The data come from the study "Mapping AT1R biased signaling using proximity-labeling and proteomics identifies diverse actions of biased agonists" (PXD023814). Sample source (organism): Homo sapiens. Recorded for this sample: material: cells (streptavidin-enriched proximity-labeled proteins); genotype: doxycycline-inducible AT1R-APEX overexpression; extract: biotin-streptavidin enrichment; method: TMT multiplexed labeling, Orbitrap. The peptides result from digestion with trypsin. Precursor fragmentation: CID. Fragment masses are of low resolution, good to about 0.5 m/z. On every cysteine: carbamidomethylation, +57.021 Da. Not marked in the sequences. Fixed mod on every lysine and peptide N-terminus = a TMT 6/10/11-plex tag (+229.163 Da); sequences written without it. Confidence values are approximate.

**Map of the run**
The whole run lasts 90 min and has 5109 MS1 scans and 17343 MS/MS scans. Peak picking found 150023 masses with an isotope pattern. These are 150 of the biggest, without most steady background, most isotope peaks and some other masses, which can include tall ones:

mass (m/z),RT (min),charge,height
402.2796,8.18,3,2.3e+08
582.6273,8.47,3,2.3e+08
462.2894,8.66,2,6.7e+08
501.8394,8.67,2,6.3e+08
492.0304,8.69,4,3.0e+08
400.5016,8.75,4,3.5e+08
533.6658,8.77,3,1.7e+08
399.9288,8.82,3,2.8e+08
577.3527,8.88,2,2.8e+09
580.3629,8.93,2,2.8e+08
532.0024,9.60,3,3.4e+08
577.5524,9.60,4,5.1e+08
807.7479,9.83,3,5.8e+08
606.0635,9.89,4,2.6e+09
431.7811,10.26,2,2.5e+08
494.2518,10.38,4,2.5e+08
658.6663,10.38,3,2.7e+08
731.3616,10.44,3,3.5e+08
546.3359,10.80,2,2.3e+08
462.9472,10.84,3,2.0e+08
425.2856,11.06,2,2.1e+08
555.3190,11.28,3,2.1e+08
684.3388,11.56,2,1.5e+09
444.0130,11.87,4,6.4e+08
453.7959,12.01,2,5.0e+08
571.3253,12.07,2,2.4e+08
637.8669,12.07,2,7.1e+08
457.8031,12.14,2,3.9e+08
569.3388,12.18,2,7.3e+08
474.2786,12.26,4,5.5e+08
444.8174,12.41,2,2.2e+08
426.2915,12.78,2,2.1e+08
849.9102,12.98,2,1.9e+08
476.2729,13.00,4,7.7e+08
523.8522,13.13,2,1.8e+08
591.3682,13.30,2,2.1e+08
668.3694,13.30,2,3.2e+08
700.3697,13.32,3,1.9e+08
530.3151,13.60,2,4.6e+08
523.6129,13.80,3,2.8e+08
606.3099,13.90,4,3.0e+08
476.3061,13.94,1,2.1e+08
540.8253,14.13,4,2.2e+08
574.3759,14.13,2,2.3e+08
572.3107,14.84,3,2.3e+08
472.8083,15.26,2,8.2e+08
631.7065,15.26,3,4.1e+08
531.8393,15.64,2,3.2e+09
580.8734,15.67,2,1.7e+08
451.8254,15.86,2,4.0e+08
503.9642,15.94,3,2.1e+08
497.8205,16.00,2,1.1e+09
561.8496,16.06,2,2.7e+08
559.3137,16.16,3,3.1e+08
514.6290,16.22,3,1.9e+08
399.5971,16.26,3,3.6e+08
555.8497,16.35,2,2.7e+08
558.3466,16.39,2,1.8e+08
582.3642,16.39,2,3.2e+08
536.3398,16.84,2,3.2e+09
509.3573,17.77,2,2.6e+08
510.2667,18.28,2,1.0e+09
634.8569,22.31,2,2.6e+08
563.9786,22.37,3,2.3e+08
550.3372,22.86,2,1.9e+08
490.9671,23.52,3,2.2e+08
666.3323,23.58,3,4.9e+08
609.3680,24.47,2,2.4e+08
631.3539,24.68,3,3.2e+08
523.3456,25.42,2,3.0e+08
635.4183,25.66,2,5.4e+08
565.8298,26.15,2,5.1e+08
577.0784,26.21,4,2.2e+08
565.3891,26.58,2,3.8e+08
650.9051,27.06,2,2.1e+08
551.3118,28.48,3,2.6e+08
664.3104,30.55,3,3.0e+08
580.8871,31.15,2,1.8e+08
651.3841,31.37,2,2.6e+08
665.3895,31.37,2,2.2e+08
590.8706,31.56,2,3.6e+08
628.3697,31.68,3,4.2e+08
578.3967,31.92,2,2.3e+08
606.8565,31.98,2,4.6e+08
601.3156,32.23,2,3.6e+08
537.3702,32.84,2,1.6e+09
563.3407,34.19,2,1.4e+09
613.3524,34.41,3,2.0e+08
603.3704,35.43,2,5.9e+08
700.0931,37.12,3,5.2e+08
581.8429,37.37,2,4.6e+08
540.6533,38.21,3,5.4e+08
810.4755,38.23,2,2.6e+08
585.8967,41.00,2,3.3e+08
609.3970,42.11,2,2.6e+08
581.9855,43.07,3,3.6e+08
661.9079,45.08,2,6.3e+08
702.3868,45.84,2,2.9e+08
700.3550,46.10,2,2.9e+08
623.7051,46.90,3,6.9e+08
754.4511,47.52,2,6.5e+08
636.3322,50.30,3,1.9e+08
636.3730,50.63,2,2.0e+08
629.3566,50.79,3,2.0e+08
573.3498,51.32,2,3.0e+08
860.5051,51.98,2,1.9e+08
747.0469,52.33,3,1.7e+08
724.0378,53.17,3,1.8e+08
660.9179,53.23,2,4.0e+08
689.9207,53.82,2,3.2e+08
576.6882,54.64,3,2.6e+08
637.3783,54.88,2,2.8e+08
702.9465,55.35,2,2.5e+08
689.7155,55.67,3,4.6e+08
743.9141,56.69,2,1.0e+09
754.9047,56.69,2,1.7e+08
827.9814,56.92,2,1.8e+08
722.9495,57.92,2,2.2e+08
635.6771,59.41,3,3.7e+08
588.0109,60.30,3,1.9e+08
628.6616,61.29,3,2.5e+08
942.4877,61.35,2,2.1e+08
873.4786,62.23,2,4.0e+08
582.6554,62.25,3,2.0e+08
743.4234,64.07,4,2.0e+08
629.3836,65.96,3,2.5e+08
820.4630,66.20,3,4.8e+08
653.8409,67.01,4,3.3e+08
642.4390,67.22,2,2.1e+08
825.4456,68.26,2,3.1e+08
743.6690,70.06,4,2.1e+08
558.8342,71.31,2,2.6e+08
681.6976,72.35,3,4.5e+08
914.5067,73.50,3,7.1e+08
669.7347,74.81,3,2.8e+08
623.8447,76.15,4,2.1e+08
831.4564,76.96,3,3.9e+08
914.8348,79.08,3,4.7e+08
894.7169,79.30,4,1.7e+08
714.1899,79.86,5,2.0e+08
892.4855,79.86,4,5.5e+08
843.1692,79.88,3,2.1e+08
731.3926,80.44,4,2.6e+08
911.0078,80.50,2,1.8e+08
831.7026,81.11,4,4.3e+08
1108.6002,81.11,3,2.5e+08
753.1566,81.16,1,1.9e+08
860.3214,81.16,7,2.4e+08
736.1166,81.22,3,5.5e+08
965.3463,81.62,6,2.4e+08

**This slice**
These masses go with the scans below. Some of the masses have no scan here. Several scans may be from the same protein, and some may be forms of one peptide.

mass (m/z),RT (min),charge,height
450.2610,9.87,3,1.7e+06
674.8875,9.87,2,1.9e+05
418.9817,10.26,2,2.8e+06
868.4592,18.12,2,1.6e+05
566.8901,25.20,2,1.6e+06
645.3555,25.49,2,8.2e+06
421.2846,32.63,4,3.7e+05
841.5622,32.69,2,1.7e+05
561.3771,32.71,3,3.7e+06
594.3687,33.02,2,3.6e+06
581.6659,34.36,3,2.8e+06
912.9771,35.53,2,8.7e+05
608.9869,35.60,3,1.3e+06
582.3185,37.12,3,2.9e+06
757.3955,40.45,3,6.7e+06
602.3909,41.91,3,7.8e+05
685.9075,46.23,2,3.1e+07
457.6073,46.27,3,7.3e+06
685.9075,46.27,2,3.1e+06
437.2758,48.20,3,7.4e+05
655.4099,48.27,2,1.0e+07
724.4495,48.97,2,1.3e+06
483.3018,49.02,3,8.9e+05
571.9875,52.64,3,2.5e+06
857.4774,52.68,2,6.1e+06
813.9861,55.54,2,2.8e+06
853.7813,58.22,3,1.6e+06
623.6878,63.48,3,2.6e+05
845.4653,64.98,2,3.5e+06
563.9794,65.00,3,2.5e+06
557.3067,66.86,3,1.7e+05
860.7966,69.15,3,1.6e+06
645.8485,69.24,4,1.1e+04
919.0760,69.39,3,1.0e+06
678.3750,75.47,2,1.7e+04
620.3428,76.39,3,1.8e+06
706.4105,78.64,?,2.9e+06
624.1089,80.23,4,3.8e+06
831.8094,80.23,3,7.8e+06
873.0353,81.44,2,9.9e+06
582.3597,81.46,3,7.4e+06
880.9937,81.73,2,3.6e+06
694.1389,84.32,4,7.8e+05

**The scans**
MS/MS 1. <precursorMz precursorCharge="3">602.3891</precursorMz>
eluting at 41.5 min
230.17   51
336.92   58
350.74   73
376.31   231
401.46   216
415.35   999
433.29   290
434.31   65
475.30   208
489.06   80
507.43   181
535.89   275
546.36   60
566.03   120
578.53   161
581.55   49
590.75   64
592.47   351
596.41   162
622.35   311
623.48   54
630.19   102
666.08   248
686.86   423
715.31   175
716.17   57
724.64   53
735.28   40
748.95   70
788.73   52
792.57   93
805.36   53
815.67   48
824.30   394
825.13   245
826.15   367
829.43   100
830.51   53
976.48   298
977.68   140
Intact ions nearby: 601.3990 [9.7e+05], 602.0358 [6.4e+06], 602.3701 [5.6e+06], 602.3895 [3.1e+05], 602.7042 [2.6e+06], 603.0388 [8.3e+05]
Assignment: KLEPSGIFVK (very strong, 99%)
From: Multiple PDZ domain protein (MPDZ, O75970)
Interpreted peaks: b2(2+) = 350.74 | y1 = 376.31 | b3(2+) = 415.35 | y2 = 475.30 | y7(2+) = 489.06 | b5(2+) = 507.43 | b6(2+) = 535.89 | b7(2+) = 592.47 | prec-H2O(3+) = 596.41 | y3 = 622.35 | y3 iso1 = 623.48 | b8(2+) = 666.08 | b9(2+) = 715.31 | y4 = 735.28 | y5 = 792.57 | b3 = 829.43 | b3 iso1 = 830.51 | y7 = 976.48 | y7 iso1 = 977.68

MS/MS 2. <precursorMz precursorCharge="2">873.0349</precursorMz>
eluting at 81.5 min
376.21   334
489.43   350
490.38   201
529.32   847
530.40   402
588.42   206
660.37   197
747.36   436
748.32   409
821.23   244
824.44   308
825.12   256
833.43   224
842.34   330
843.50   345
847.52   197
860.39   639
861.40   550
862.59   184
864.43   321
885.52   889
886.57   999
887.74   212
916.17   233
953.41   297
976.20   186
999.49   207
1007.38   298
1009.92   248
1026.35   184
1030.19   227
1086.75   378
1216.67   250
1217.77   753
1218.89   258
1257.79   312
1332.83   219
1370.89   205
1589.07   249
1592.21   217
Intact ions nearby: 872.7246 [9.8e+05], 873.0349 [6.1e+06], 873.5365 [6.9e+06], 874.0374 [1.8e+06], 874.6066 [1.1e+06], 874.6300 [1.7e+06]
Assignment: ALDMSLPSLVLK (very strong, 99%)
From: Tyrosine-protein phosphatase non-receptor type 13 (PTPN13, Q12923)
Interpreted peaks: y1 = 376.21 | y2 = 489.43 | b3 = 529.32 | b3 iso1 = 530.40 | y3 = 588.42 | b4 = 660.37 | b5 = 747.36 | b6-H2O = 842.34 | b6 = 860.39 | prec-H2O(2+) = 864.43 | y6 = 885.52 | y9 = 1216.67

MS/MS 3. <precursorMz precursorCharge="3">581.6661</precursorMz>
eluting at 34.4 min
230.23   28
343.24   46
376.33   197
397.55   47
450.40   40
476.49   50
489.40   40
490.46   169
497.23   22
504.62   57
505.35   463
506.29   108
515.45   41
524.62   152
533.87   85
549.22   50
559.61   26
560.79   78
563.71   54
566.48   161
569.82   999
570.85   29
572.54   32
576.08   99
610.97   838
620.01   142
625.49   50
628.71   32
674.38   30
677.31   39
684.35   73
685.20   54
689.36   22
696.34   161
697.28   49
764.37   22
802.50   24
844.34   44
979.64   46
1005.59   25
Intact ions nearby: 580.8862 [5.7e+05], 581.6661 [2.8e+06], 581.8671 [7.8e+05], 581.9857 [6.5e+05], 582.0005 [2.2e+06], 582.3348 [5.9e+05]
Assignment: PAVQAPWSTAEK (very strong, 99%)
From: Intersectin-1 (ITSN1, Q15811)
Interpreted peaks: y1 = 376.33 | b7(2+) = 490.46 | b3 = 497.23 | y2 = 505.35 | y2 iso1 = 506.29 | y7(2+) = 524.62 | b8(2+) = 533.87 | b10-H2O(2+) = 610.97 | b10(2+) = 620.01 | b4 = 625.49 | y4 = 677.31 | b11(2+) = 684.35 | b5 = 696.34 | b5 iso1 = 697.28 | y5 = 764.37 | b7 = 979.64

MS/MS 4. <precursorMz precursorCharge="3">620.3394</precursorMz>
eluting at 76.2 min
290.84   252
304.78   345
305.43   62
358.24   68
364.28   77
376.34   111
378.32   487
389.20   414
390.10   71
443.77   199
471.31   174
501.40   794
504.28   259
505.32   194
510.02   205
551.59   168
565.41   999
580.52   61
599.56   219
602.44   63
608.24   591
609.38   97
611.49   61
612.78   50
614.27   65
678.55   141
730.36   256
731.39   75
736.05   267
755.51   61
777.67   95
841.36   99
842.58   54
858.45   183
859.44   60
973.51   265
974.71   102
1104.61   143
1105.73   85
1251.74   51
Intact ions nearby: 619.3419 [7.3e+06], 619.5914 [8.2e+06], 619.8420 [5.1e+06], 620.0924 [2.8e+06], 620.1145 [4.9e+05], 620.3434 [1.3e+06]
Assignment: QLHFMDQLLDTIR (very strong, 99%)
From: HAUS augmin-like complex subunit 7 (HAUS7, Q99871)
Interpreted peaks: b3(2+) = 304.78 | b1 = 358.24 | b4(2+) = 378.32 | y3 = 389.20 | y3 iso1 = 390.10 | b5(2+) = 443.77 | b2 = 471.31 | b6(2+) = 501.40 | y4 = 504.28 | b7(2+) = 565.41 | b3 = 608.24 | b3 iso1 = 609.38 | b8-H2O(2+) = 612.78 | prec-H2O(3+) = 614.27 | b9(2+) = 678.55 | y6 = 730.36 | y6 iso1 = 731.39 | b10(2+) = 736.05 | b4 = 755.51 | b11-H2O(2+) or b11-NH3(2+) = 777.67 | y7 = 858.45 | y7 iso1 = 859.44 | y8 = 973.51 | y9 = 1104.61 | y9 iso1 = 1105.73 | y10 = 1251.74

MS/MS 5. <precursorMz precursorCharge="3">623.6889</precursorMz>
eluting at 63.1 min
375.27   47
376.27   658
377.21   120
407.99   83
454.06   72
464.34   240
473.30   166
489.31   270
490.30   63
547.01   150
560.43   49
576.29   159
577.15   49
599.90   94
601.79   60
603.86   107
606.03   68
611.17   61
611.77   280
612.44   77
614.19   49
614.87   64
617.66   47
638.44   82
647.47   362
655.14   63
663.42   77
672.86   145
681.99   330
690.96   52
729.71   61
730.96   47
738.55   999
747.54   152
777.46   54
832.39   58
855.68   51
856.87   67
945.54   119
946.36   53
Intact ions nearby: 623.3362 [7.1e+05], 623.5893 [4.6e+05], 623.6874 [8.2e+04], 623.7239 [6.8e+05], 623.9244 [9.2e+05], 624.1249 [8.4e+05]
Assignment: EVCITIFNSSIK (very strong, 99%)
From: Interferon gamma receptor 1 (IFNGR1, P15260)
Interpreted peaks: y1 = 376.27 | y1 iso1 = 377.21 | b6-H2O(2+) = 464.34 | b6(2+) = 473.30 | y2 = 489.31 | y2 iso1 = 490.30 | b7(2+) = 547.01 | y3 = 576.29 | y3 iso1 = 577.15 | b8(2+) = 603.86 | b9-H2O(2+) = 638.44 | b9(2+) = 647.47 | y4 = 663.42 | b10-H2O(2+) = 681.99 | b10(2+) = 690.96 | b11-H2O(2+) = 738.55 | b11(2+) = 747.54 | y5 = 777.46 | b5 = 832.39 | b6 = 945.54 | b6 iso1 = 946.36

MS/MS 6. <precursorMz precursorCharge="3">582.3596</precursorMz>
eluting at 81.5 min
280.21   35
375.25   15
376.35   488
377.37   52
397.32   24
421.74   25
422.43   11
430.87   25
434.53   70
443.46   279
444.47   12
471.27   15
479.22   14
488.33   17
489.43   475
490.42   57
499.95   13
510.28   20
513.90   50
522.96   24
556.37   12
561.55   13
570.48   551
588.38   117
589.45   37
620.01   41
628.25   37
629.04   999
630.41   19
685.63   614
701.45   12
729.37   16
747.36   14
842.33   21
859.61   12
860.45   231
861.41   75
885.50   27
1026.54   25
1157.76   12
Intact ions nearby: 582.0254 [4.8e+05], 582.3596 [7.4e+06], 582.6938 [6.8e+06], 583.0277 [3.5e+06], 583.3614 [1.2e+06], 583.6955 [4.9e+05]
Same neutral mass as scan 2, in a different charge state and at about the same time. The peaks in common include that scan's b6, y1, y2, y3 and y6.
Assignment: ALDMSLPSLVLK (very strong, 99%)
From: Tyrosine-protein phosphatase non-receptor type 13 (PTPN13, Q12923)
Interpreted peaks: y1 = 376.35 | y1 iso1 = 377.37 | b6-H2O(2+) = 421.74 | b6(2+) = 430.87 | y6(2+) = 443.46 | y2 = 489.43 | y2 iso1 = 490.42 | b8-H2O(2+) = 513.90 | b8(2+) = 522.96 | y3-H2O or b9-H2O(2+) = 570.48 | y3 = 588.38 | y3 iso1 = 589.45 | b10-H2O(2+) = 620.01 | b10(2+) = 629.04 | b11(2+) = 685.63 | b6-H2O = 842.33 | b6 = 860.45 | b6 iso1 = 861.41 | y6 = 885.50 | b8-H2O = 1026.54

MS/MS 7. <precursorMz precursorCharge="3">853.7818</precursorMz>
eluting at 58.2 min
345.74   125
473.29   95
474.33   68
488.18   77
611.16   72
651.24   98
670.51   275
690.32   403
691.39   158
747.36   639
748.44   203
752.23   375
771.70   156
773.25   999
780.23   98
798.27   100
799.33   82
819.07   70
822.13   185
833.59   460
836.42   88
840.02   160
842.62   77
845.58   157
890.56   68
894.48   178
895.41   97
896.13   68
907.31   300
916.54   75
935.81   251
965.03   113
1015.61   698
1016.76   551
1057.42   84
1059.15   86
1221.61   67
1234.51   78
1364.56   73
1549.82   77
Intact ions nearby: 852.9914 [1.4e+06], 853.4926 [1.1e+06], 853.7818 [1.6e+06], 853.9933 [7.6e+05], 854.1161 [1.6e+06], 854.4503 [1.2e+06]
Assignment: QLSATEGVPQVYYFGPCGK (strong, 90%)
From: Casein kinase I isoform gamma-2 (CSNK1G2, P78368)
Interpreted peaks: y4(2+) = 345.74 | b11(2+) = 670.51 | y4 = 690.32 | y4 iso1 = 691.39 | y5 = 747.36 | y5 iso1 = 748.44 | b12(2+) = 752.23 | y11(2+) = 773.25 | y12(2+) = 822.13 | b13(2+) = 833.59 | y6 = 894.48 | y6 iso1 = 895.41 | b14(2+) = 907.31 | b7 = 916.54 | b15(2+) = 935.81 | b8 = 1015.61 | b8 iso1 = 1016.76 | y7 = 1057.42

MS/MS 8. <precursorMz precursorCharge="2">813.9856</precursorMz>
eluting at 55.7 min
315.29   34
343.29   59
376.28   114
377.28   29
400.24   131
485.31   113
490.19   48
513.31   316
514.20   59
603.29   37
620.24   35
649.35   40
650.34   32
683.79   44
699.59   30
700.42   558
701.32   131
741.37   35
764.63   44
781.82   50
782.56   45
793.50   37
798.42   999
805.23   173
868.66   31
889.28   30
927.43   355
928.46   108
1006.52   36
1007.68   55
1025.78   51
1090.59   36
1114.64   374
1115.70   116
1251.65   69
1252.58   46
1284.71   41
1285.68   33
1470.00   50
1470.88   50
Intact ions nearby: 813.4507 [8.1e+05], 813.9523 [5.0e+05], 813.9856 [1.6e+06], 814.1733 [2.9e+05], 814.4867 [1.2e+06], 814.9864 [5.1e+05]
Assignment: IGIPMADPINK (very strong, 99%)
From: Inactive tyrosine-protein kinase transmembrane receptor ROR1 (ROR1, Q01973)
Interpreted peaks: a1 = 315.29 | b1 = 343.29 | y1 = 376.28 | y1 iso1 = 377.28 | b2 = 400.24 | a3 = 485.31 | y2 = 490.19 | b3 = 513.31 | b3 iso1 = 514.20 | y3 = 603.29 | y4 = 700.42 | y4 iso1 = 701.32 | b5 = 741.37 | y5-NH3 = 798.42 | prec-H2O(2+) = 805.23 | b7 = 927.43 | b7 iso1 = 928.46 | b8-H2O = 1006.52 | y8 = 1114.64 | y8 iso1 = 1115.70 | b10 = 1251.65 | b10 iso1 = 1252.58 | y10 = 1284.71 | y10 iso1 = 1285.68

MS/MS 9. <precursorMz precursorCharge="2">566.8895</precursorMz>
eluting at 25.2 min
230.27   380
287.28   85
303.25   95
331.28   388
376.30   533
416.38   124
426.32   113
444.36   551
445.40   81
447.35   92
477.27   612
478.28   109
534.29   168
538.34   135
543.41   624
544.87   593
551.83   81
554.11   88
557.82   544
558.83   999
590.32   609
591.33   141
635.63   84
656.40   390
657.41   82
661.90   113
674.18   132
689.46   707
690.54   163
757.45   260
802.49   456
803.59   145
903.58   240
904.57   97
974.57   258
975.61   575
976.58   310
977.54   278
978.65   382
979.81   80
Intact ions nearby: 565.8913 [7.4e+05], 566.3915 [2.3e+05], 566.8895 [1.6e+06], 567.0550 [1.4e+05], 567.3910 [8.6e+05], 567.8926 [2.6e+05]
Assignment: no peptide assigned

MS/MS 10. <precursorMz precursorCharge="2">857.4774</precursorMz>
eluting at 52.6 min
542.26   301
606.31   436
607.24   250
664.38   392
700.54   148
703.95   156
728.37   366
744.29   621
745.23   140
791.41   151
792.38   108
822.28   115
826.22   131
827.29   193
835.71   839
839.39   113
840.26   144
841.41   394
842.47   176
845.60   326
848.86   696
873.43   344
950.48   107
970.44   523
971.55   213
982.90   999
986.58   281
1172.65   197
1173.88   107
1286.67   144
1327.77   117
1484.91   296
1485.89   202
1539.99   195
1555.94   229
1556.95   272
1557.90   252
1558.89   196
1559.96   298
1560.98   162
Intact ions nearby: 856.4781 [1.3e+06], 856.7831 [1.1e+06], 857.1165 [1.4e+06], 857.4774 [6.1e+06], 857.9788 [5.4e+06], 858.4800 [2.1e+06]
Assignment: PTNWIEGTQAVLR (very strong, 99%)
From: Nectin-1 (NECTIN1, Q15223)
Interpreted peaks: b3 = 542.26 | b4 = 728.37 | y7 = 744.29 | y7 iso1 = 745.23 | b5 = 841.41 | b5 iso1 = 842.47 | prec-H2O(2+) = 848.86 | y8 = 873.43 | b6 = 970.44 | b6 iso1 = 971.55 | y9 = 986.58 | y10 = 1172.65 | y11 = 1286.67 | b10 = 1327.77

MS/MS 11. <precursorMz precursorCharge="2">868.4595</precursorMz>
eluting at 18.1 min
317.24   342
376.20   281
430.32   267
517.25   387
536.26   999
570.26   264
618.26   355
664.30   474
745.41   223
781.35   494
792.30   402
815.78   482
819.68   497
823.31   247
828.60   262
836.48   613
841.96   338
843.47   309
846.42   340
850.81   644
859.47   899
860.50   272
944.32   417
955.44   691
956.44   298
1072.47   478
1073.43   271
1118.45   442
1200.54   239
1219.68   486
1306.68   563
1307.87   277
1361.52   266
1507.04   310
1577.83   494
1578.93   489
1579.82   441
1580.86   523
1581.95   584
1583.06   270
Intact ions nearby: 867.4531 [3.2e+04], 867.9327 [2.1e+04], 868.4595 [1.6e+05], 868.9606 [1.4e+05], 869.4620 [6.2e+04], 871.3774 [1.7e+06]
Assignment: SLSTYYQQCK (very strong, 99%)
From: Mitogen-activated protein kinase kinase kinase 7 (MAP3K7, O43318)
Interpreted peaks: b1 = 317.24 | y1 = 376.20 | b2 = 430.32 | b3 = 517.25 | y2 = 536.26 | b4 = 618.26 | y3 = 664.30 | b5 = 781.35 | y4 = 792.30 | prec-H2O(2+) = 859.47 | b6 = 944.32 | y5 = 955.44 | y5 iso1 = 956.44 | b7 = 1072.47 | b7 iso1 = 1073.43 | y6 = 1118.45 | b8 = 1200.54 | y7 = 1219.68 | y8 = 1306.68 | y8 iso1 = 1307.87

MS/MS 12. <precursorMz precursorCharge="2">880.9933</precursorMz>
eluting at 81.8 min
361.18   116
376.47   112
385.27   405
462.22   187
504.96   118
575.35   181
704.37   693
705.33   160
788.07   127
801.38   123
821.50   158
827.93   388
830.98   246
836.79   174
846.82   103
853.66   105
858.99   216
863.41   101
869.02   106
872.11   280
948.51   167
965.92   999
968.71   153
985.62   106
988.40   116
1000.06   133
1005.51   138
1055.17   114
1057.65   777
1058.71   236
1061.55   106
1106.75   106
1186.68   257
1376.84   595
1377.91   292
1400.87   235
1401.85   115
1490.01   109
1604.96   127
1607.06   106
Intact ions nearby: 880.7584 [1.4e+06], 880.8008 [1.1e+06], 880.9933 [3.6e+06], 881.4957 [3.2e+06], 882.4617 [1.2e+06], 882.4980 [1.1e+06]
Assignment: MTIEPFISLDLPR (very strong, 99%)
From: Tyrosine-protein phosphatase non-receptor type 13 (PTPN13, Q12923)
Interpreted peaks: b1 = 361.18 | y3 = 385.27 | b2 = 462.22 | b3 = 575.35 | b4 = 704.37 | b4 iso1 = 705.33 | b5 = 801.38 | prec-H2O(2+) = 872.11 | b6 = 948.51 | y9 = 1057.65 | y9 iso1 = 1058.71 | b7 = 1061.55 | y10 = 1186.68 | b10 = 1376.84 | b10 iso1 = 1377.91 | y12 = 1400.87 | y12 iso1 = 1401.85

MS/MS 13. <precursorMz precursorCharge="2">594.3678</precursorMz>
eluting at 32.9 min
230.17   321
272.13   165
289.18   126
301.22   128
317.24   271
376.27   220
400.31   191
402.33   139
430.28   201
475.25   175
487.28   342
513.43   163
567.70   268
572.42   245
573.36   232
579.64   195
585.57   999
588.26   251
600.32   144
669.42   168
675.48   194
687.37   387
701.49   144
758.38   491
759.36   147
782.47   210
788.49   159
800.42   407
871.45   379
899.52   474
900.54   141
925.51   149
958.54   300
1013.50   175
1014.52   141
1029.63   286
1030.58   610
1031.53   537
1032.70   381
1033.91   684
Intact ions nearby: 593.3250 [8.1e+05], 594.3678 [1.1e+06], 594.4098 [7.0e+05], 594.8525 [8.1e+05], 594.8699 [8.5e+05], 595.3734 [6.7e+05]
Assignment: SLGISIVGGR (very strong, 99%)
From: Multiple PDZ domain protein (MPDZ, O75970)
Interpreted peaks: y3-NH3 = 272.13 | a1 or y3 = 289.18 | b1 = 317.24 | a2 = 402.33 | b2 = 430.28 | b3 = 487.28 | a4 = 572.42 | prec-H2O(2+) = 585.57 | y6 = 588.26 | b4 = 600.32 | b5-H2O = 669.42 | b5 = 687.37 | y7 = 701.49 | y8 = 758.38 | y8 iso1 = 759.36 | b6-H2O = 782.47 | b6 = 800.42 | y9 = 871.45 | b7 = 899.52 | b7 iso1 = 900.54 | b9 = 1013.50 | b9 iso1 = 1014.52

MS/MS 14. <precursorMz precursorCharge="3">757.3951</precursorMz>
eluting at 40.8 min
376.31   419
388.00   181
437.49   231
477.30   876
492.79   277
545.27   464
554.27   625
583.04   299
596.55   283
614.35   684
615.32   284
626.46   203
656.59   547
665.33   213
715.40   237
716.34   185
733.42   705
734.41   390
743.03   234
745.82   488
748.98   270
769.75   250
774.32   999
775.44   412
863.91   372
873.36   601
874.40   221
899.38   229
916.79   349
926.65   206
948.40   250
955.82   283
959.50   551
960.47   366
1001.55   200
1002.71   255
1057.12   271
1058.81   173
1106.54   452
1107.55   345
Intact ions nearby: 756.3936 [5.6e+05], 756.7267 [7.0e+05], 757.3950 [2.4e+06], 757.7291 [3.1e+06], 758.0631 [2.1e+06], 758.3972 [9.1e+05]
Assignment: MLASTPEFYQVCHTK (very strong, 99%)
From: Actin-related protein 3 (ACTR3, P61158)
Interpreted peaks: y1 = 376.31 | y2 = 477.30 | b3 = 545.27 | b8(2+) = 554.27 | y7(2+) = 583.04 | y3 = 614.35 | y3 iso1 = 615.32 | b9-H2O(2+) = 626.46 | y8(2+) = 656.59 | b5-H2O = 715.40 | b5 = 733.42 | b5 iso1 = 734.41 | b11(2+) = 748.98 | y10(2+) = 769.75 | y4 = 774.32 | y4 iso1 = 775.44 | y12(2+) = 863.91 | y5 = 873.36 | y5 iso1 = 874.40 | y13(2+) = 899.38 | b14(2+) = 948.40 | y14(2+) = 955.82 | b7 = 959.50 | b7 iso1 = 960.47 | y6 = 1001.55 | b8 = 1106.54 | b8 iso1 = 1107.55

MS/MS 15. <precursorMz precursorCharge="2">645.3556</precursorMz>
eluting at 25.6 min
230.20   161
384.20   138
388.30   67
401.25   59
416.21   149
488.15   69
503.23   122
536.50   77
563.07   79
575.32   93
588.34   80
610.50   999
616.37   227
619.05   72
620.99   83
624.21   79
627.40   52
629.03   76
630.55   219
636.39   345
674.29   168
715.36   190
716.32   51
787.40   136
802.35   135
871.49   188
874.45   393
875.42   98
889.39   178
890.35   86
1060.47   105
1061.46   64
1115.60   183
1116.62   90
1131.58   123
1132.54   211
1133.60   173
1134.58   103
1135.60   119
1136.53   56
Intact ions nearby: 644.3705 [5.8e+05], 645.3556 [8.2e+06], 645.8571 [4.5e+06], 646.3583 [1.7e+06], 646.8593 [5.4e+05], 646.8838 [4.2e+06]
Assignment: WSIVSSPER (very strong, 99%)
From: Tyrosine-protein phosphatase non-receptor type 13 (PTPN13, Q12923)
Interpreted peaks: y3-NH3 = 384.20 | a1 = 388.30 | y3 = 401.25 | b1 = 416.21 | y4 = 488.15 | b2 = 503.23 | y5 = 575.32 | a3 = 588.34 | b3 = 616.37 | prec-H2O(2+) = 636.39 | y6 = 674.29 | b4 = 715.36 | b4 iso1 = 716.32 | y7 = 787.40 | b5 = 802.35 | b6-H2O = 871.49 | y8 = 874.45 | y8 iso1 = 875.42 | b6 = 889.39 | b6 iso1 = 890.35 | b8 = 1115.60 | b8 iso1 = 1116.62

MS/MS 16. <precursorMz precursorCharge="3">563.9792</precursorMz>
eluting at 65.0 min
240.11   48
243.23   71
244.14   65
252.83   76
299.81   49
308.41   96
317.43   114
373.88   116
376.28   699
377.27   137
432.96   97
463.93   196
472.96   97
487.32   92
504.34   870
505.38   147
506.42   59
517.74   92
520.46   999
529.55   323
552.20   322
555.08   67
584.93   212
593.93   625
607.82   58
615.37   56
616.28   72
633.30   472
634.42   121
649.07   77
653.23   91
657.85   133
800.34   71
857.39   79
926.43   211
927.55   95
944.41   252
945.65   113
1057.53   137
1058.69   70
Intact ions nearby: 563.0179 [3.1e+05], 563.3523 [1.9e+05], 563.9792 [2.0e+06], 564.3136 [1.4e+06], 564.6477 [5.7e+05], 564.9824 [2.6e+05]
Assignment: FFEFGSLEQK (very strong, 99%)
From: Pumilio homolog 1 (PUM1, Q14671)
Interpreted peaks: y2(2+) = 252.83 | y3(2+) = 317.43 | y4(2+) = 373.88 | y1 = 376.28 | b6-H2O(2+) = 463.93 | b6(2+) = 472.96 | y2-NH3 = 487.32 | y2 = 504.34 | y2 iso1 = 505.38 | b7-H2O(2+) = 520.46 | b7(2+) = 529.55 | b8-H2O(2+) = 584.93 | b8(2+) = 593.93 | y3-H2O = 615.37 | y3-NH3 = 616.28 | y3 = 633.30 | y3 iso1 = 634.42 | b3 = 653.23 | b4 = 800.34 | b5 = 857.39 | b6-H2O = 926.43 | b6-H2O iso1 = 927.55 | b6 = 944.41 | b7 = 1057.53 | b7 iso1 = 1058.69

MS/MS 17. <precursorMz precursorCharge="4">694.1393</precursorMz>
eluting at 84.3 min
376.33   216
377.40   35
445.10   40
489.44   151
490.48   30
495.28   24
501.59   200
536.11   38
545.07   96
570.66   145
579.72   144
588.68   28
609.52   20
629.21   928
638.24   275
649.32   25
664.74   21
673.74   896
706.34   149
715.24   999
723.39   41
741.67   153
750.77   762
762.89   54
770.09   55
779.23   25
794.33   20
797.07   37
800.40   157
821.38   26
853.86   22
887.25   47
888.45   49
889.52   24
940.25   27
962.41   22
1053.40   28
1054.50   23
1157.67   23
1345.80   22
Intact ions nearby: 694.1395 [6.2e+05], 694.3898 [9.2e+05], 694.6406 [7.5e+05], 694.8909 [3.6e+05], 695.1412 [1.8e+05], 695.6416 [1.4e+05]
Assignment: LDLGIFISSVAPGGPADLDGCLK (strong, 90%)
From: Tyrosine-protein phosphatase non-receptor type 13 (PTPN13, Q12923)
Interpreted peaks: y1 = 376.33 | y1 iso1 = 377.40 | y2 = 489.44 | y2 iso1 = 490.48 | b7(2+) = 501.59 | b8(2+) = 545.07 | y9(2+) = 609.52 | y10(2+) or b10(2+) = 638.24 | y3 = 649.32 | b11(2+) = 673.74 | y4 = 706.34 | y12(2+) = 715.24 | b13(2+) or y13(2+) = 750.77 | b14-H2O(2+) = 770.09 | b14(2+) = 779.23 | y14(2+) = 800.40 | y5 = 821.38 | y16(2+) = 887.25 | b6 = 888.45 | b6 iso1 = 889.52 | b9-H2O = 1157.67 | b11 = 1345.80

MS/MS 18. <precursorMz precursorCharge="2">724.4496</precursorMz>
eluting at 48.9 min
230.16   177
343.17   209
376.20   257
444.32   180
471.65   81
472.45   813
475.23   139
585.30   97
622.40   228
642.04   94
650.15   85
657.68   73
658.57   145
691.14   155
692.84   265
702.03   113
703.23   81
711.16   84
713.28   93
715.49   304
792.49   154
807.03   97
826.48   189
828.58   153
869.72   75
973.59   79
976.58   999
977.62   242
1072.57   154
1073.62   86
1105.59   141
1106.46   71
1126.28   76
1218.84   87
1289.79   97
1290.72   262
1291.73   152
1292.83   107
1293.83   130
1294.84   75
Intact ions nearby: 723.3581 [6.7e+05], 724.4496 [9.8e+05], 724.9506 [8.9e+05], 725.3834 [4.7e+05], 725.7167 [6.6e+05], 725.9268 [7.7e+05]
Relative to scan 1, the neutral mass is about 357.26 Da lighter. The peaks in common include that scan's y1, y2, y3, y5 and y7. Moved by the same mass: scan 1's b3 to 472.45 (b2 here).
Assignment: LEPSGIFVK (very strong, 99%)
From: Multiple PDZ domain protein (MPDZ, O75970)
Interpreted peaks: b1 = 343.17 | y1 = 376.20 | a2 = 444.32 | b2 = 472.45 | y2 = 475.23 | y3 = 622.40 | b5 = 713.28 | prec-H2O(2+) = 715.49 | y5 = 792.49 | b6 = 826.48 | b7 = 973.59 | y7 = 976.58 | y7 iso1 = 977.62 | b8 = 1072.57 | b8 iso1 = 1073.62 | y8 = 1105.59 | y8 iso1 = 1106.46

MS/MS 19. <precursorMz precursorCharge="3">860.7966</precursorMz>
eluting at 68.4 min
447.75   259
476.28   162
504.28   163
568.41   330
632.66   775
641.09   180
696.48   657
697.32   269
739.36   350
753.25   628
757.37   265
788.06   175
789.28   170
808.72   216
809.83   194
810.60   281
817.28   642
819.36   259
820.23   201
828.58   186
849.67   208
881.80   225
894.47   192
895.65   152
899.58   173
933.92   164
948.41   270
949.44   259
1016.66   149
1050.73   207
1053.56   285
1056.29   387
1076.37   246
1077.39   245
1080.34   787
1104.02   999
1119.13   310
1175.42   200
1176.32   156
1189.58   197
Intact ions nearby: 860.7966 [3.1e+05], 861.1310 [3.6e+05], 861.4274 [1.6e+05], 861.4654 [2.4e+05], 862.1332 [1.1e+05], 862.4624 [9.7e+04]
Assignment: IAEITHLQQQLQESQQMLGR (very strong, 99%)
From: Intersectin-1 (ITSN1, Q15811)
Interpreted peaks: b6(2+) = 447.75 | y4 = 476.28 | b7(2+) = 504.28 | b8(2+) = 568.41 | b9(2+) = 632.66 | b10(2+) = 696.48 | b5-H2O = 739.36 | b11(2+) = 753.25 | b5 = 757.37 | b12(2+) = 817.28 | y7 = 819.36 | b13(2+) = 881.80 | b6 = 894.47 | y8 = 948.41 | y9 = 1076.37 | b18(2+) = 1175.42 | y10 = 1189.58

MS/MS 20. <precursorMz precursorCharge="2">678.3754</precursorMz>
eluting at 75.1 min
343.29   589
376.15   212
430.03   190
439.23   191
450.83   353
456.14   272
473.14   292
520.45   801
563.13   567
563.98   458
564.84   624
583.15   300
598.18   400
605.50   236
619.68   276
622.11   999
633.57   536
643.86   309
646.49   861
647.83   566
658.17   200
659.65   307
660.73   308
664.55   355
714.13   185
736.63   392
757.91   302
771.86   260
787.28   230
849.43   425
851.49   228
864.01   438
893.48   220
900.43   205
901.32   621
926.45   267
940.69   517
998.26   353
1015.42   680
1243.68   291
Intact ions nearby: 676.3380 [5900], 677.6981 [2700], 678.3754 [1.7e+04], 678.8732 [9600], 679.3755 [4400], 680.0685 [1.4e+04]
Assignment: no confident match

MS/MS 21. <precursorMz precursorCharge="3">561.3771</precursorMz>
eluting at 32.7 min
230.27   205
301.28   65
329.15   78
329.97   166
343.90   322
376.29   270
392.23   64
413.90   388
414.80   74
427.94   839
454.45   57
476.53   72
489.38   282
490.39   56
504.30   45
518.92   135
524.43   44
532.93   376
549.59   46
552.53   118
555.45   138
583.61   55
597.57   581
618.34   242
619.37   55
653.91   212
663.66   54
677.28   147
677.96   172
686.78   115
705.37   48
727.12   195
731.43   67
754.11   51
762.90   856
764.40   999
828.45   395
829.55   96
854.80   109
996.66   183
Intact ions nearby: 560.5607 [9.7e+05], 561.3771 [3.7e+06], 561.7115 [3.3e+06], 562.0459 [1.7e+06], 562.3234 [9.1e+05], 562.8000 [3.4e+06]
Assignment: VKPAPLEIK (very strong, 99%)
From: GRB2-associated-binding protein 1 (GAB1, Q13480)
Interpreted peaks: a1 = 301.28 | b1 = 329.15 | b2(2+) = 343.90 | y1 = 376.29 | b3(2+) = 392.23 | b4(2+) = 427.94 | b5(2+) = 476.53 | y2 = 489.38 | y2 iso1 = 490.39 | b6(2+) = 532.93 | prec-H2O(3+) = 555.45 | b7(2+) = 597.57 | y3 = 618.34 | y3 iso1 = 619.37 | b8(2+) = 653.91 | y8(2+) = 677.28 | y4 = 731.43 | y5 = 828.45 | y5 iso1 = 829.55 | b4 = 854.80 | y7 = 996.66

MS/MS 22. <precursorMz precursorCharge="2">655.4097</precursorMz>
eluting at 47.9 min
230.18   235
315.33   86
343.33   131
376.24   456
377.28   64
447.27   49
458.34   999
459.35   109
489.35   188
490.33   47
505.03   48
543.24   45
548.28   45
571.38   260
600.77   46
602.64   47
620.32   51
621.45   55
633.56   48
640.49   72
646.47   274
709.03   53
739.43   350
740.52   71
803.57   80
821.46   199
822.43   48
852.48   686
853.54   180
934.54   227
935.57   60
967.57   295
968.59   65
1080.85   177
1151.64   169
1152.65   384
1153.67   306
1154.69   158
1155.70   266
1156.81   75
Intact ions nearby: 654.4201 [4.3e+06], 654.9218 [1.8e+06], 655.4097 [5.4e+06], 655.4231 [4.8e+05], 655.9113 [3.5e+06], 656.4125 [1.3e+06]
Assignment: LDLSYIK (very strong, 98%)
From: Tyrosine-protein phosphatase non-receptor type 13 (PTPN13, Q12923)
Interpreted peaks: a1 = 315.33 | b1 = 343.33 | y1 = 376.24 | y1 iso1 = 377.28 | b2 = 458.34 | b2 iso1 = 459.35 | y2 = 489.35 | y2 iso1 = 490.33 | a3 = 543.24 | b3 = 571.38 | b4-H2O = 640.49 | prec-H2O(2+) = 646.47 | y4 = 739.43 | y4 iso1 = 740.52 | b5-H2O = 803.57 | b5 = 821.46 | b5 iso1 = 822.43 | y5 = 852.48 | y5 iso1 = 853.54 | b6 = 934.54 | b6 iso1 = 935.57 | y6 = 967.57 | y6 iso1 = 968.59

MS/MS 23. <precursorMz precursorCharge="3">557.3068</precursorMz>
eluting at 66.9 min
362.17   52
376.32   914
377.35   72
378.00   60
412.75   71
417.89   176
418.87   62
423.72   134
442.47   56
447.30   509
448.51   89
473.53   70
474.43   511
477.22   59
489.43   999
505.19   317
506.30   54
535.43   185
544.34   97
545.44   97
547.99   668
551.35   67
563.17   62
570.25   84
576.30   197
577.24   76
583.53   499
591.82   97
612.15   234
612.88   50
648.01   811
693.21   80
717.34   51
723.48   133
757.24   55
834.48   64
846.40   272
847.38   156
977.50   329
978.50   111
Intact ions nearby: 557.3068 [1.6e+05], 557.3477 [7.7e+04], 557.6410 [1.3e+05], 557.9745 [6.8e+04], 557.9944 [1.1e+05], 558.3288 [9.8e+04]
Assignment: VQIFEMMDAK (very strong, 99%)
From: Serine/threonine-protein kinase Nek6 (NEK6, Q9HC98)
Interpreted peaks: y1 = 376.32 | y1 iso1 = 377.35 | y5(2+) = 412.75 | b5(2+) = 423.72 | y2 = 447.30 | y6(2+) = 477.22 | b6(2+) = 489.43 | y3-H2O = 544.34 | b3 = 570.25 | b8(2+) = 612.15 | b9(2+) = 648.01 | y4 = 693.21 | b4 = 717.34 | b5 = 846.40 | b5 iso1 = 847.38 | b6 = 977.50 | b6 iso1 = 978.50

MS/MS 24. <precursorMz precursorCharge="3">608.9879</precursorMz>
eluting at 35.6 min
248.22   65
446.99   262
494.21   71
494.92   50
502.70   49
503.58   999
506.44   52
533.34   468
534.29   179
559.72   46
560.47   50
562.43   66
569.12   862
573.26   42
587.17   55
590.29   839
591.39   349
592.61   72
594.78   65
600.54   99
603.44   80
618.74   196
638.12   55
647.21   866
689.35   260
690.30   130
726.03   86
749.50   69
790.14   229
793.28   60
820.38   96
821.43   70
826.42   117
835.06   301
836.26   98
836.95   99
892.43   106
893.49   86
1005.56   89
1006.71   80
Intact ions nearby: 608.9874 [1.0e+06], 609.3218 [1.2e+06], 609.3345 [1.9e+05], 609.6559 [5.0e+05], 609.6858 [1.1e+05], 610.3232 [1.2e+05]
Assignment: SSGTSSGVLMVGPNFR (strong, 90%)
From: Casein kinase I isoform gamma-2 (CSNK1G2, P78368)
Interpreted peaks: b8(2+) = 446.99 | b9-H2O(2+) = 494.21 | b9(2+) = 503.58 | y4 = 533.34 | y4 iso1 = 534.29 | b10-H2O(2+) = 559.72 | b4 = 562.43 | b10(2+) = 569.12 | y5-NH3 = 573.26 | y5 = 590.29 | y5 iso1 = 591.39 | b11(2+) = 618.74 | b12(2+) = 647.21 | y6 = 689.35 | y6 iso1 = 690.30 | b7 = 793.28 | y7 = 820.38 | b15(2+) = 826.42 | b8 = 892.43 | b9 = 1005.56

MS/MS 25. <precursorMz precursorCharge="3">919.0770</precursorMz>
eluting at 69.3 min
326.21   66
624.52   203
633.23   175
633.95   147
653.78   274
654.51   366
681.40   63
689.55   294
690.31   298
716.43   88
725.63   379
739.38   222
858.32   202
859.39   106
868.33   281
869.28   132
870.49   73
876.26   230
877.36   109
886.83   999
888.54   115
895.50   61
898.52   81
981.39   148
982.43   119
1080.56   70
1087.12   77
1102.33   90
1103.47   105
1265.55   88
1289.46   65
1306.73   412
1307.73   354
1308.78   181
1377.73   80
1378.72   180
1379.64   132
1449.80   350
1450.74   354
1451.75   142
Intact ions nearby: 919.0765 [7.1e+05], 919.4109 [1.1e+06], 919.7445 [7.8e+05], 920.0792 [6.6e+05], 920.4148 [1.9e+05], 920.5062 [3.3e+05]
Assignment: T(ph)FCGTPEYLAPEVLEDNDYGR (weak, 50%) / TFCGT(ph)PEYLAPEVLEDNDYGR (weak, 45%)
From: RAC-beta serine/threonine-protein kinase (AKT2, P31751) (or a close relative)
Interpreted peaks for the first candidate: y5 = 624.52 | y11(2+) = 653.78 | y12(2+) = 689.55 | a3 = 690.31 | b10-H2O(2+) = 716.43 | b10(2+) = 725.63 | y6 = 739.38 | b5-H2O = 858.32 | b5-H2O iso1 = 859.39 | y7 = 868.33 | y7 iso1 = 869.28 | b5 = 876.26 | b5 iso1 = 877.36 | prec-H3PO4(3+) = 886.83 | b14-H3PO4(2+) = 895.50 | y8 = 981.39 | y9 = 1080.56 | b7 = 1102.33 | b8 = 1265.55 | y11-NH3 = 1289.46 | y11 = 1306.73 | y11 iso1 = 1307.73 | y12 = 1377.73 | b9 = 1378.72 | b9 iso1 = 1379.64 | b10 = 1449.80 | b10 iso1 = 1450.74

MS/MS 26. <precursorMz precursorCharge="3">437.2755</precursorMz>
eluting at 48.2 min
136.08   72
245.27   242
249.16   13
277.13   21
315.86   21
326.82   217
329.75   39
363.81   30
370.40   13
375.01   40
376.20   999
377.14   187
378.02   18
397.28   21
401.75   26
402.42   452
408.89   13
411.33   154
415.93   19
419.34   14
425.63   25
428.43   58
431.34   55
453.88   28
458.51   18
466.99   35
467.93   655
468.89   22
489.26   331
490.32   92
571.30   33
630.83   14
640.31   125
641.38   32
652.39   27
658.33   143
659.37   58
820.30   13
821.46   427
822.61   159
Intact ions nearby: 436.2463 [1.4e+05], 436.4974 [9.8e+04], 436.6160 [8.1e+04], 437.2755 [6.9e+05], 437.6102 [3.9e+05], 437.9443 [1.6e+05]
Same neutral mass as scan 22, at another charge and at about the same time. The peaks in common include scan 22's b3, b5, y1 and y2.
Assignment: LDLSYIK (very strong, 98%)
From: Tyrosine-protein phosphatase non-receptor type 13 (PTPN13, Q12923)
Interpreted peaks: Imm-Y = 136.08 | y2(2+) = 245.27 | y3(2+) = 326.82 | b4(2+) = 329.75 | y1 = 376.20 | y1 iso1 = 377.14 | b5-H2O(2+) = 402.42 | b5(2+) = 411.33 | prec-H2O(3+) = 431.34 | b6(2+) = 467.93 | y2 = 489.26 | y2 iso1 = 490.32 | b3 = 571.30 | b4-H2O = 640.31 | b4-H2O iso1 = 641.38 | y3 = 652.39 | b4 = 658.33 | b4 iso1 = 659.37 | b5 = 821.46 | b5 iso1 = 822.61

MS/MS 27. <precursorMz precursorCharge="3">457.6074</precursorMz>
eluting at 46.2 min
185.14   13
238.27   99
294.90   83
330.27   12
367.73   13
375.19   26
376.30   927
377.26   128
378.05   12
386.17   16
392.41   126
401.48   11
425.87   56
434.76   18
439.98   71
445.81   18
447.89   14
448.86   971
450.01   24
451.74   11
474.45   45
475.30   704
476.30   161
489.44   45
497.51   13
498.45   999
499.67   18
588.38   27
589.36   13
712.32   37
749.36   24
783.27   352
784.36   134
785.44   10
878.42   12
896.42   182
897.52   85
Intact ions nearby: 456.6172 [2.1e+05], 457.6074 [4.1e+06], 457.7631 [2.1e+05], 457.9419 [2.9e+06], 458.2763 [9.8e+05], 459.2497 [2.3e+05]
Assignment: GYFDALVK (very strong, 99%)
From: BAR/IMD domain-containing adapter protein 2 (BAIAP2, Q9UQB8)
Interpreted peaks: y2(2+) = 238.27 | y3(2+) = 294.90 | y1 = 376.30 | y1 iso1 = 377.26 | b5(2+) = 392.41 | b6-H2O(2+) = 439.98 | b6(2+) = 448.86 | y2 = 475.30 | y2 iso1 = 476.30 | b7-H2O(2+) = 489.44 | b7(2+) = 498.45 | y3 = 588.38 | y3 iso1 = 589.36 | b4 = 712.32 | b5 = 783.27 | b5 iso1 = 784.36 | b6 = 896.42 | b6 iso1 = 897.52

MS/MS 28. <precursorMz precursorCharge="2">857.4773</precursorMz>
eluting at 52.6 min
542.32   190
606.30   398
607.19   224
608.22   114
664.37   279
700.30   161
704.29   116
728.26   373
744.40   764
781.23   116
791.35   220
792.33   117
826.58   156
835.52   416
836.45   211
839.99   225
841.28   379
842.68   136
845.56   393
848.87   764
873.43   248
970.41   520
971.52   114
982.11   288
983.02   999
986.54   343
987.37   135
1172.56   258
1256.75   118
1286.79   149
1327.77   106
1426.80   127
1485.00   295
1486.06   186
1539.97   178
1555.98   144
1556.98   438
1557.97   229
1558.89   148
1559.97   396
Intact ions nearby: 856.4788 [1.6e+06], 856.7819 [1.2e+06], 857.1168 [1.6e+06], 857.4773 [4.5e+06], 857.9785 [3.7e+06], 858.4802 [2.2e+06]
The same precursor as scan 10 and at about the same time. Shared peaks include that scan's b5, b6, b10, y7, y8, y9, y10 and y11.
Assignment: PTNWIEGTQAVLR (very strong, 99%)
From: Nectin-1 (NECTIN1, Q15223)
Interpreted peaks: b3 = 542.32 | a4 = 700.30 | b4 = 728.26 | y7 = 744.40 | b5 = 841.28 | prec-H2O(2+) = 848.87 | y8 = 873.43 | b6 = 970.41 | b6 iso1 = 971.52 | y9 = 986.54 | y9 iso1 = 987.37 | y10 = 1172.56 | b9 = 1256.75 | y11 = 1286.79 | b10 = 1327.77 | b11 = 1426.80 | b12 = 1539.97

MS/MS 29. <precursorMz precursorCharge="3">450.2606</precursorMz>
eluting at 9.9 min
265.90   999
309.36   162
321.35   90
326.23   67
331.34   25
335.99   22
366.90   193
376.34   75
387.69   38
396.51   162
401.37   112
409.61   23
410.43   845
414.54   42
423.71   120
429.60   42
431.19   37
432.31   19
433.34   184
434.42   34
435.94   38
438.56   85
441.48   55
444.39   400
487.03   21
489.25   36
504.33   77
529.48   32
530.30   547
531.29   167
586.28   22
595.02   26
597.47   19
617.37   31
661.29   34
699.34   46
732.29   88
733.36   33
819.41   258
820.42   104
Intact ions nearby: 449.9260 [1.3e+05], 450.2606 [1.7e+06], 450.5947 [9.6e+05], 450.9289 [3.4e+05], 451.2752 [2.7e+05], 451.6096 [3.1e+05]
Assignment: ITGCASPGK (strong, 90%) / DWSNLAGK (very weak, 10%)
Interpreted peaks for the first candidate: y3(2+) = 265.90 | y4(2+) = 309.36 | b4(2+) = 331.34 | b5(2+) = 366.90 | y1 = 376.34 | b6-H2O(2+) = 401.37 | b6(2+) = 410.43 | y2 = 433.34 | y2 iso1 = 434.42 | y3 = 530.30 | y3 iso1 = 531.29 | y4 = 617.37 | b4 = 661.29 | b5 = 732.29 | b5 iso1 = 733.36 | b6 = 819.41 | b6 iso1 = 820.42

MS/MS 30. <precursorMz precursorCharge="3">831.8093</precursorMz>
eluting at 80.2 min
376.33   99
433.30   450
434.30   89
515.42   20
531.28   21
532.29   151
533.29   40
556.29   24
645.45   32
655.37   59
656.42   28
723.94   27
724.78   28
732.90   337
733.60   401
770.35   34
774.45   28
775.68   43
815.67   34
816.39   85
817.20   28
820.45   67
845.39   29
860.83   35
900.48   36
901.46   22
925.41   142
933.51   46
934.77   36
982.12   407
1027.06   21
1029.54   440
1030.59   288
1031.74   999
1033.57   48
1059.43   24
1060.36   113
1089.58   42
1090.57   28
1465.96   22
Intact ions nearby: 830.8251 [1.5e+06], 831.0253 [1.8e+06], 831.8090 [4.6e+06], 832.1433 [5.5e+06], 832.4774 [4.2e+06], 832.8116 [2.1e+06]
Assignment: NVIVNMEPPPQTVAELVGK (very strong, 99%)
From: Tyrosine-protein phosphatase non-receptor type 13 (PTPN13, Q12923)
Interpreted peaks: y1 = 376.33 | y2 = 433.30 | y2 iso1 = 434.30 | y3 = 532.29 | y3 iso1 = 533.29 | b3 = 556.29 | y4 = 645.45 | b4 = 655.37 | b4 iso1 = 656.42 | y12-H2O(2+) = 723.94 | b11(2+) = 724.78 | y12(2+) = 732.90 | y5 = 774.45 | b12(2+) = 775.68 | b13-H2O(2+) or b13-NH3(2+) = 816.39 | y6 = 845.39 | b6 = 900.48 | b6 iso1 = 901.46 | b15(2+) = 925.41 | b7 = 1029.54 | b7 iso1 = 1030.59

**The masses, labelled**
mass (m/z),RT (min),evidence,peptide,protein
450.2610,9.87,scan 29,ITGCASPGK,-
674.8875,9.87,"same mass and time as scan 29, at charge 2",ITGCASPGK,-
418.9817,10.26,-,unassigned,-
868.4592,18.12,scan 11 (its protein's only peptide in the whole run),SLSTYYQQCK,MAP3K7 (rests on one peptide)
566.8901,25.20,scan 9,unassigned,-
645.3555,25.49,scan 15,WSIVSSPER,PTPN13
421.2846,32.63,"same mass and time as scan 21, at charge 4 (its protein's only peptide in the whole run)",VKPAPLEIK,GAB1 (rests on one peptide)
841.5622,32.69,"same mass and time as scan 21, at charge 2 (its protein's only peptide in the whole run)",VKPAPLEIK,GAB1 (rests on one peptide)
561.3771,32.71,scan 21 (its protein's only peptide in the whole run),VKPAPLEIK,GAB1 (rests on one peptide)
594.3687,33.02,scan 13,SLGISIVGGR,MPDZ
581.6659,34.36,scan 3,PAVQAPWSTAEK,ITSN1
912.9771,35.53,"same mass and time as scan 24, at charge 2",SSGTSSGVLMVGPNFR,CSNK1G2
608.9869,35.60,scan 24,SSGTSSGVLMVGPNFR,CSNK1G2
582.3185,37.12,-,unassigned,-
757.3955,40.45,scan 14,MLASTPEFYQVCHTK,ACTR3
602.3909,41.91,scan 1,KLEPSGIFVK,MPDZ
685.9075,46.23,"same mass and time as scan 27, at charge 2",GYFDALVK,BAIAP2
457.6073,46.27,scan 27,GYFDALVK,BAIAP2
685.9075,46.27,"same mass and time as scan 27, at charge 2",GYFDALVK,BAIAP2
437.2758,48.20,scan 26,LDLSYIK,PTPN13
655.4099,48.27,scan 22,LDLSYIK,PTPN13
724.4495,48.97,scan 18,LEPSGIFVK,MPDZ
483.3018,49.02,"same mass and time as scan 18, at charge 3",LEPSGIFVK,MPDZ
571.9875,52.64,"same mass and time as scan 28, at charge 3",PTNWIEGTQAVLR,NECTIN1
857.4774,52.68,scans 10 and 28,PTNWIEGTQAVLR,NECTIN1
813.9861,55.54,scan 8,IGIPMADPINK,ROR1
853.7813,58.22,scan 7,QLSATEGVPQVYYFGPCGK,CSNK1G2
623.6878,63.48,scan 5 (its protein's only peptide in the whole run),EVCITIFNSSIK,IFNGR1 (rests on one peptide)
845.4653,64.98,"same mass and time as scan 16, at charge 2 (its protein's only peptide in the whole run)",FFEFGSLEQK,PUM1 (rests on one peptide)
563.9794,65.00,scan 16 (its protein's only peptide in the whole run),FFEFGSLEQK,PUM1 (rests on one peptide)
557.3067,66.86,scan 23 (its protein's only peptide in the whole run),VQIFEMMDAK,NEK6 (rests on one peptide)
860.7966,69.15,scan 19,IAEITHLQQQLQESQQMLGR,ITSN1
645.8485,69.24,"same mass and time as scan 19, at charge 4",IAEITHLQQQLQESQQMLGR,ITSN1
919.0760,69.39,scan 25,T(ph)FCGTPEYLAPEVLEDNDYGR (site uncertain),AKT2 (or a close relative)
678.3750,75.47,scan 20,unassigned,-
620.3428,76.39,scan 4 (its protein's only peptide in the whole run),QLHFMDQLLDTIR,HAUS7 (rests on one peptide)
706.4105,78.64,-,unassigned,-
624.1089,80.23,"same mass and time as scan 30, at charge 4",NVIVNMEPPPQTVAELVGK,PTPN13
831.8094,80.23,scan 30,NVIVNMEPPPQTVAELVGK,PTPN13
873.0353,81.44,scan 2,ALDMSLPSLVLK,PTPN13
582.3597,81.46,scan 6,ALDMSLPSLVLK,PTPN13
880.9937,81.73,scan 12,MTIEPFISLDLPR,PTPN13
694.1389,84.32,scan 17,LDLGIFISSVAPGGPADLDGCLK,PTPN13

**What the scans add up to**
- Scans 1, 13 and 18: 3 peptides of Multiple PDZ domain protein (MPDZ, O75970). These scans cover residues 399-408 and 1161-1170 of its 2070 residues.
- Scans 2, 6, 12, 15, 17, 22, 26 and 30: 6 peptides of Tyrosine-protein phosphatase non-receptor type 13 (PTPN13, Q12923). These scans cover residues 546-558, 738-744, 984-1002, 1081-1089, 1117-1139 and 1950-1961 of its 2485 residues.
- Scans 3 and 19: 2 peptides of Intersectin-1 (ITSN1, Q15811). These scans cover residues 521-540 and 718-729 of its 1721 residues.
- Scans 7 and 24: 2 peptides of Casein kinase I isoform gamma-2 (CSNK1G2, P78368). These scans cover residues 32-47 and 95-113 of its 415 residues.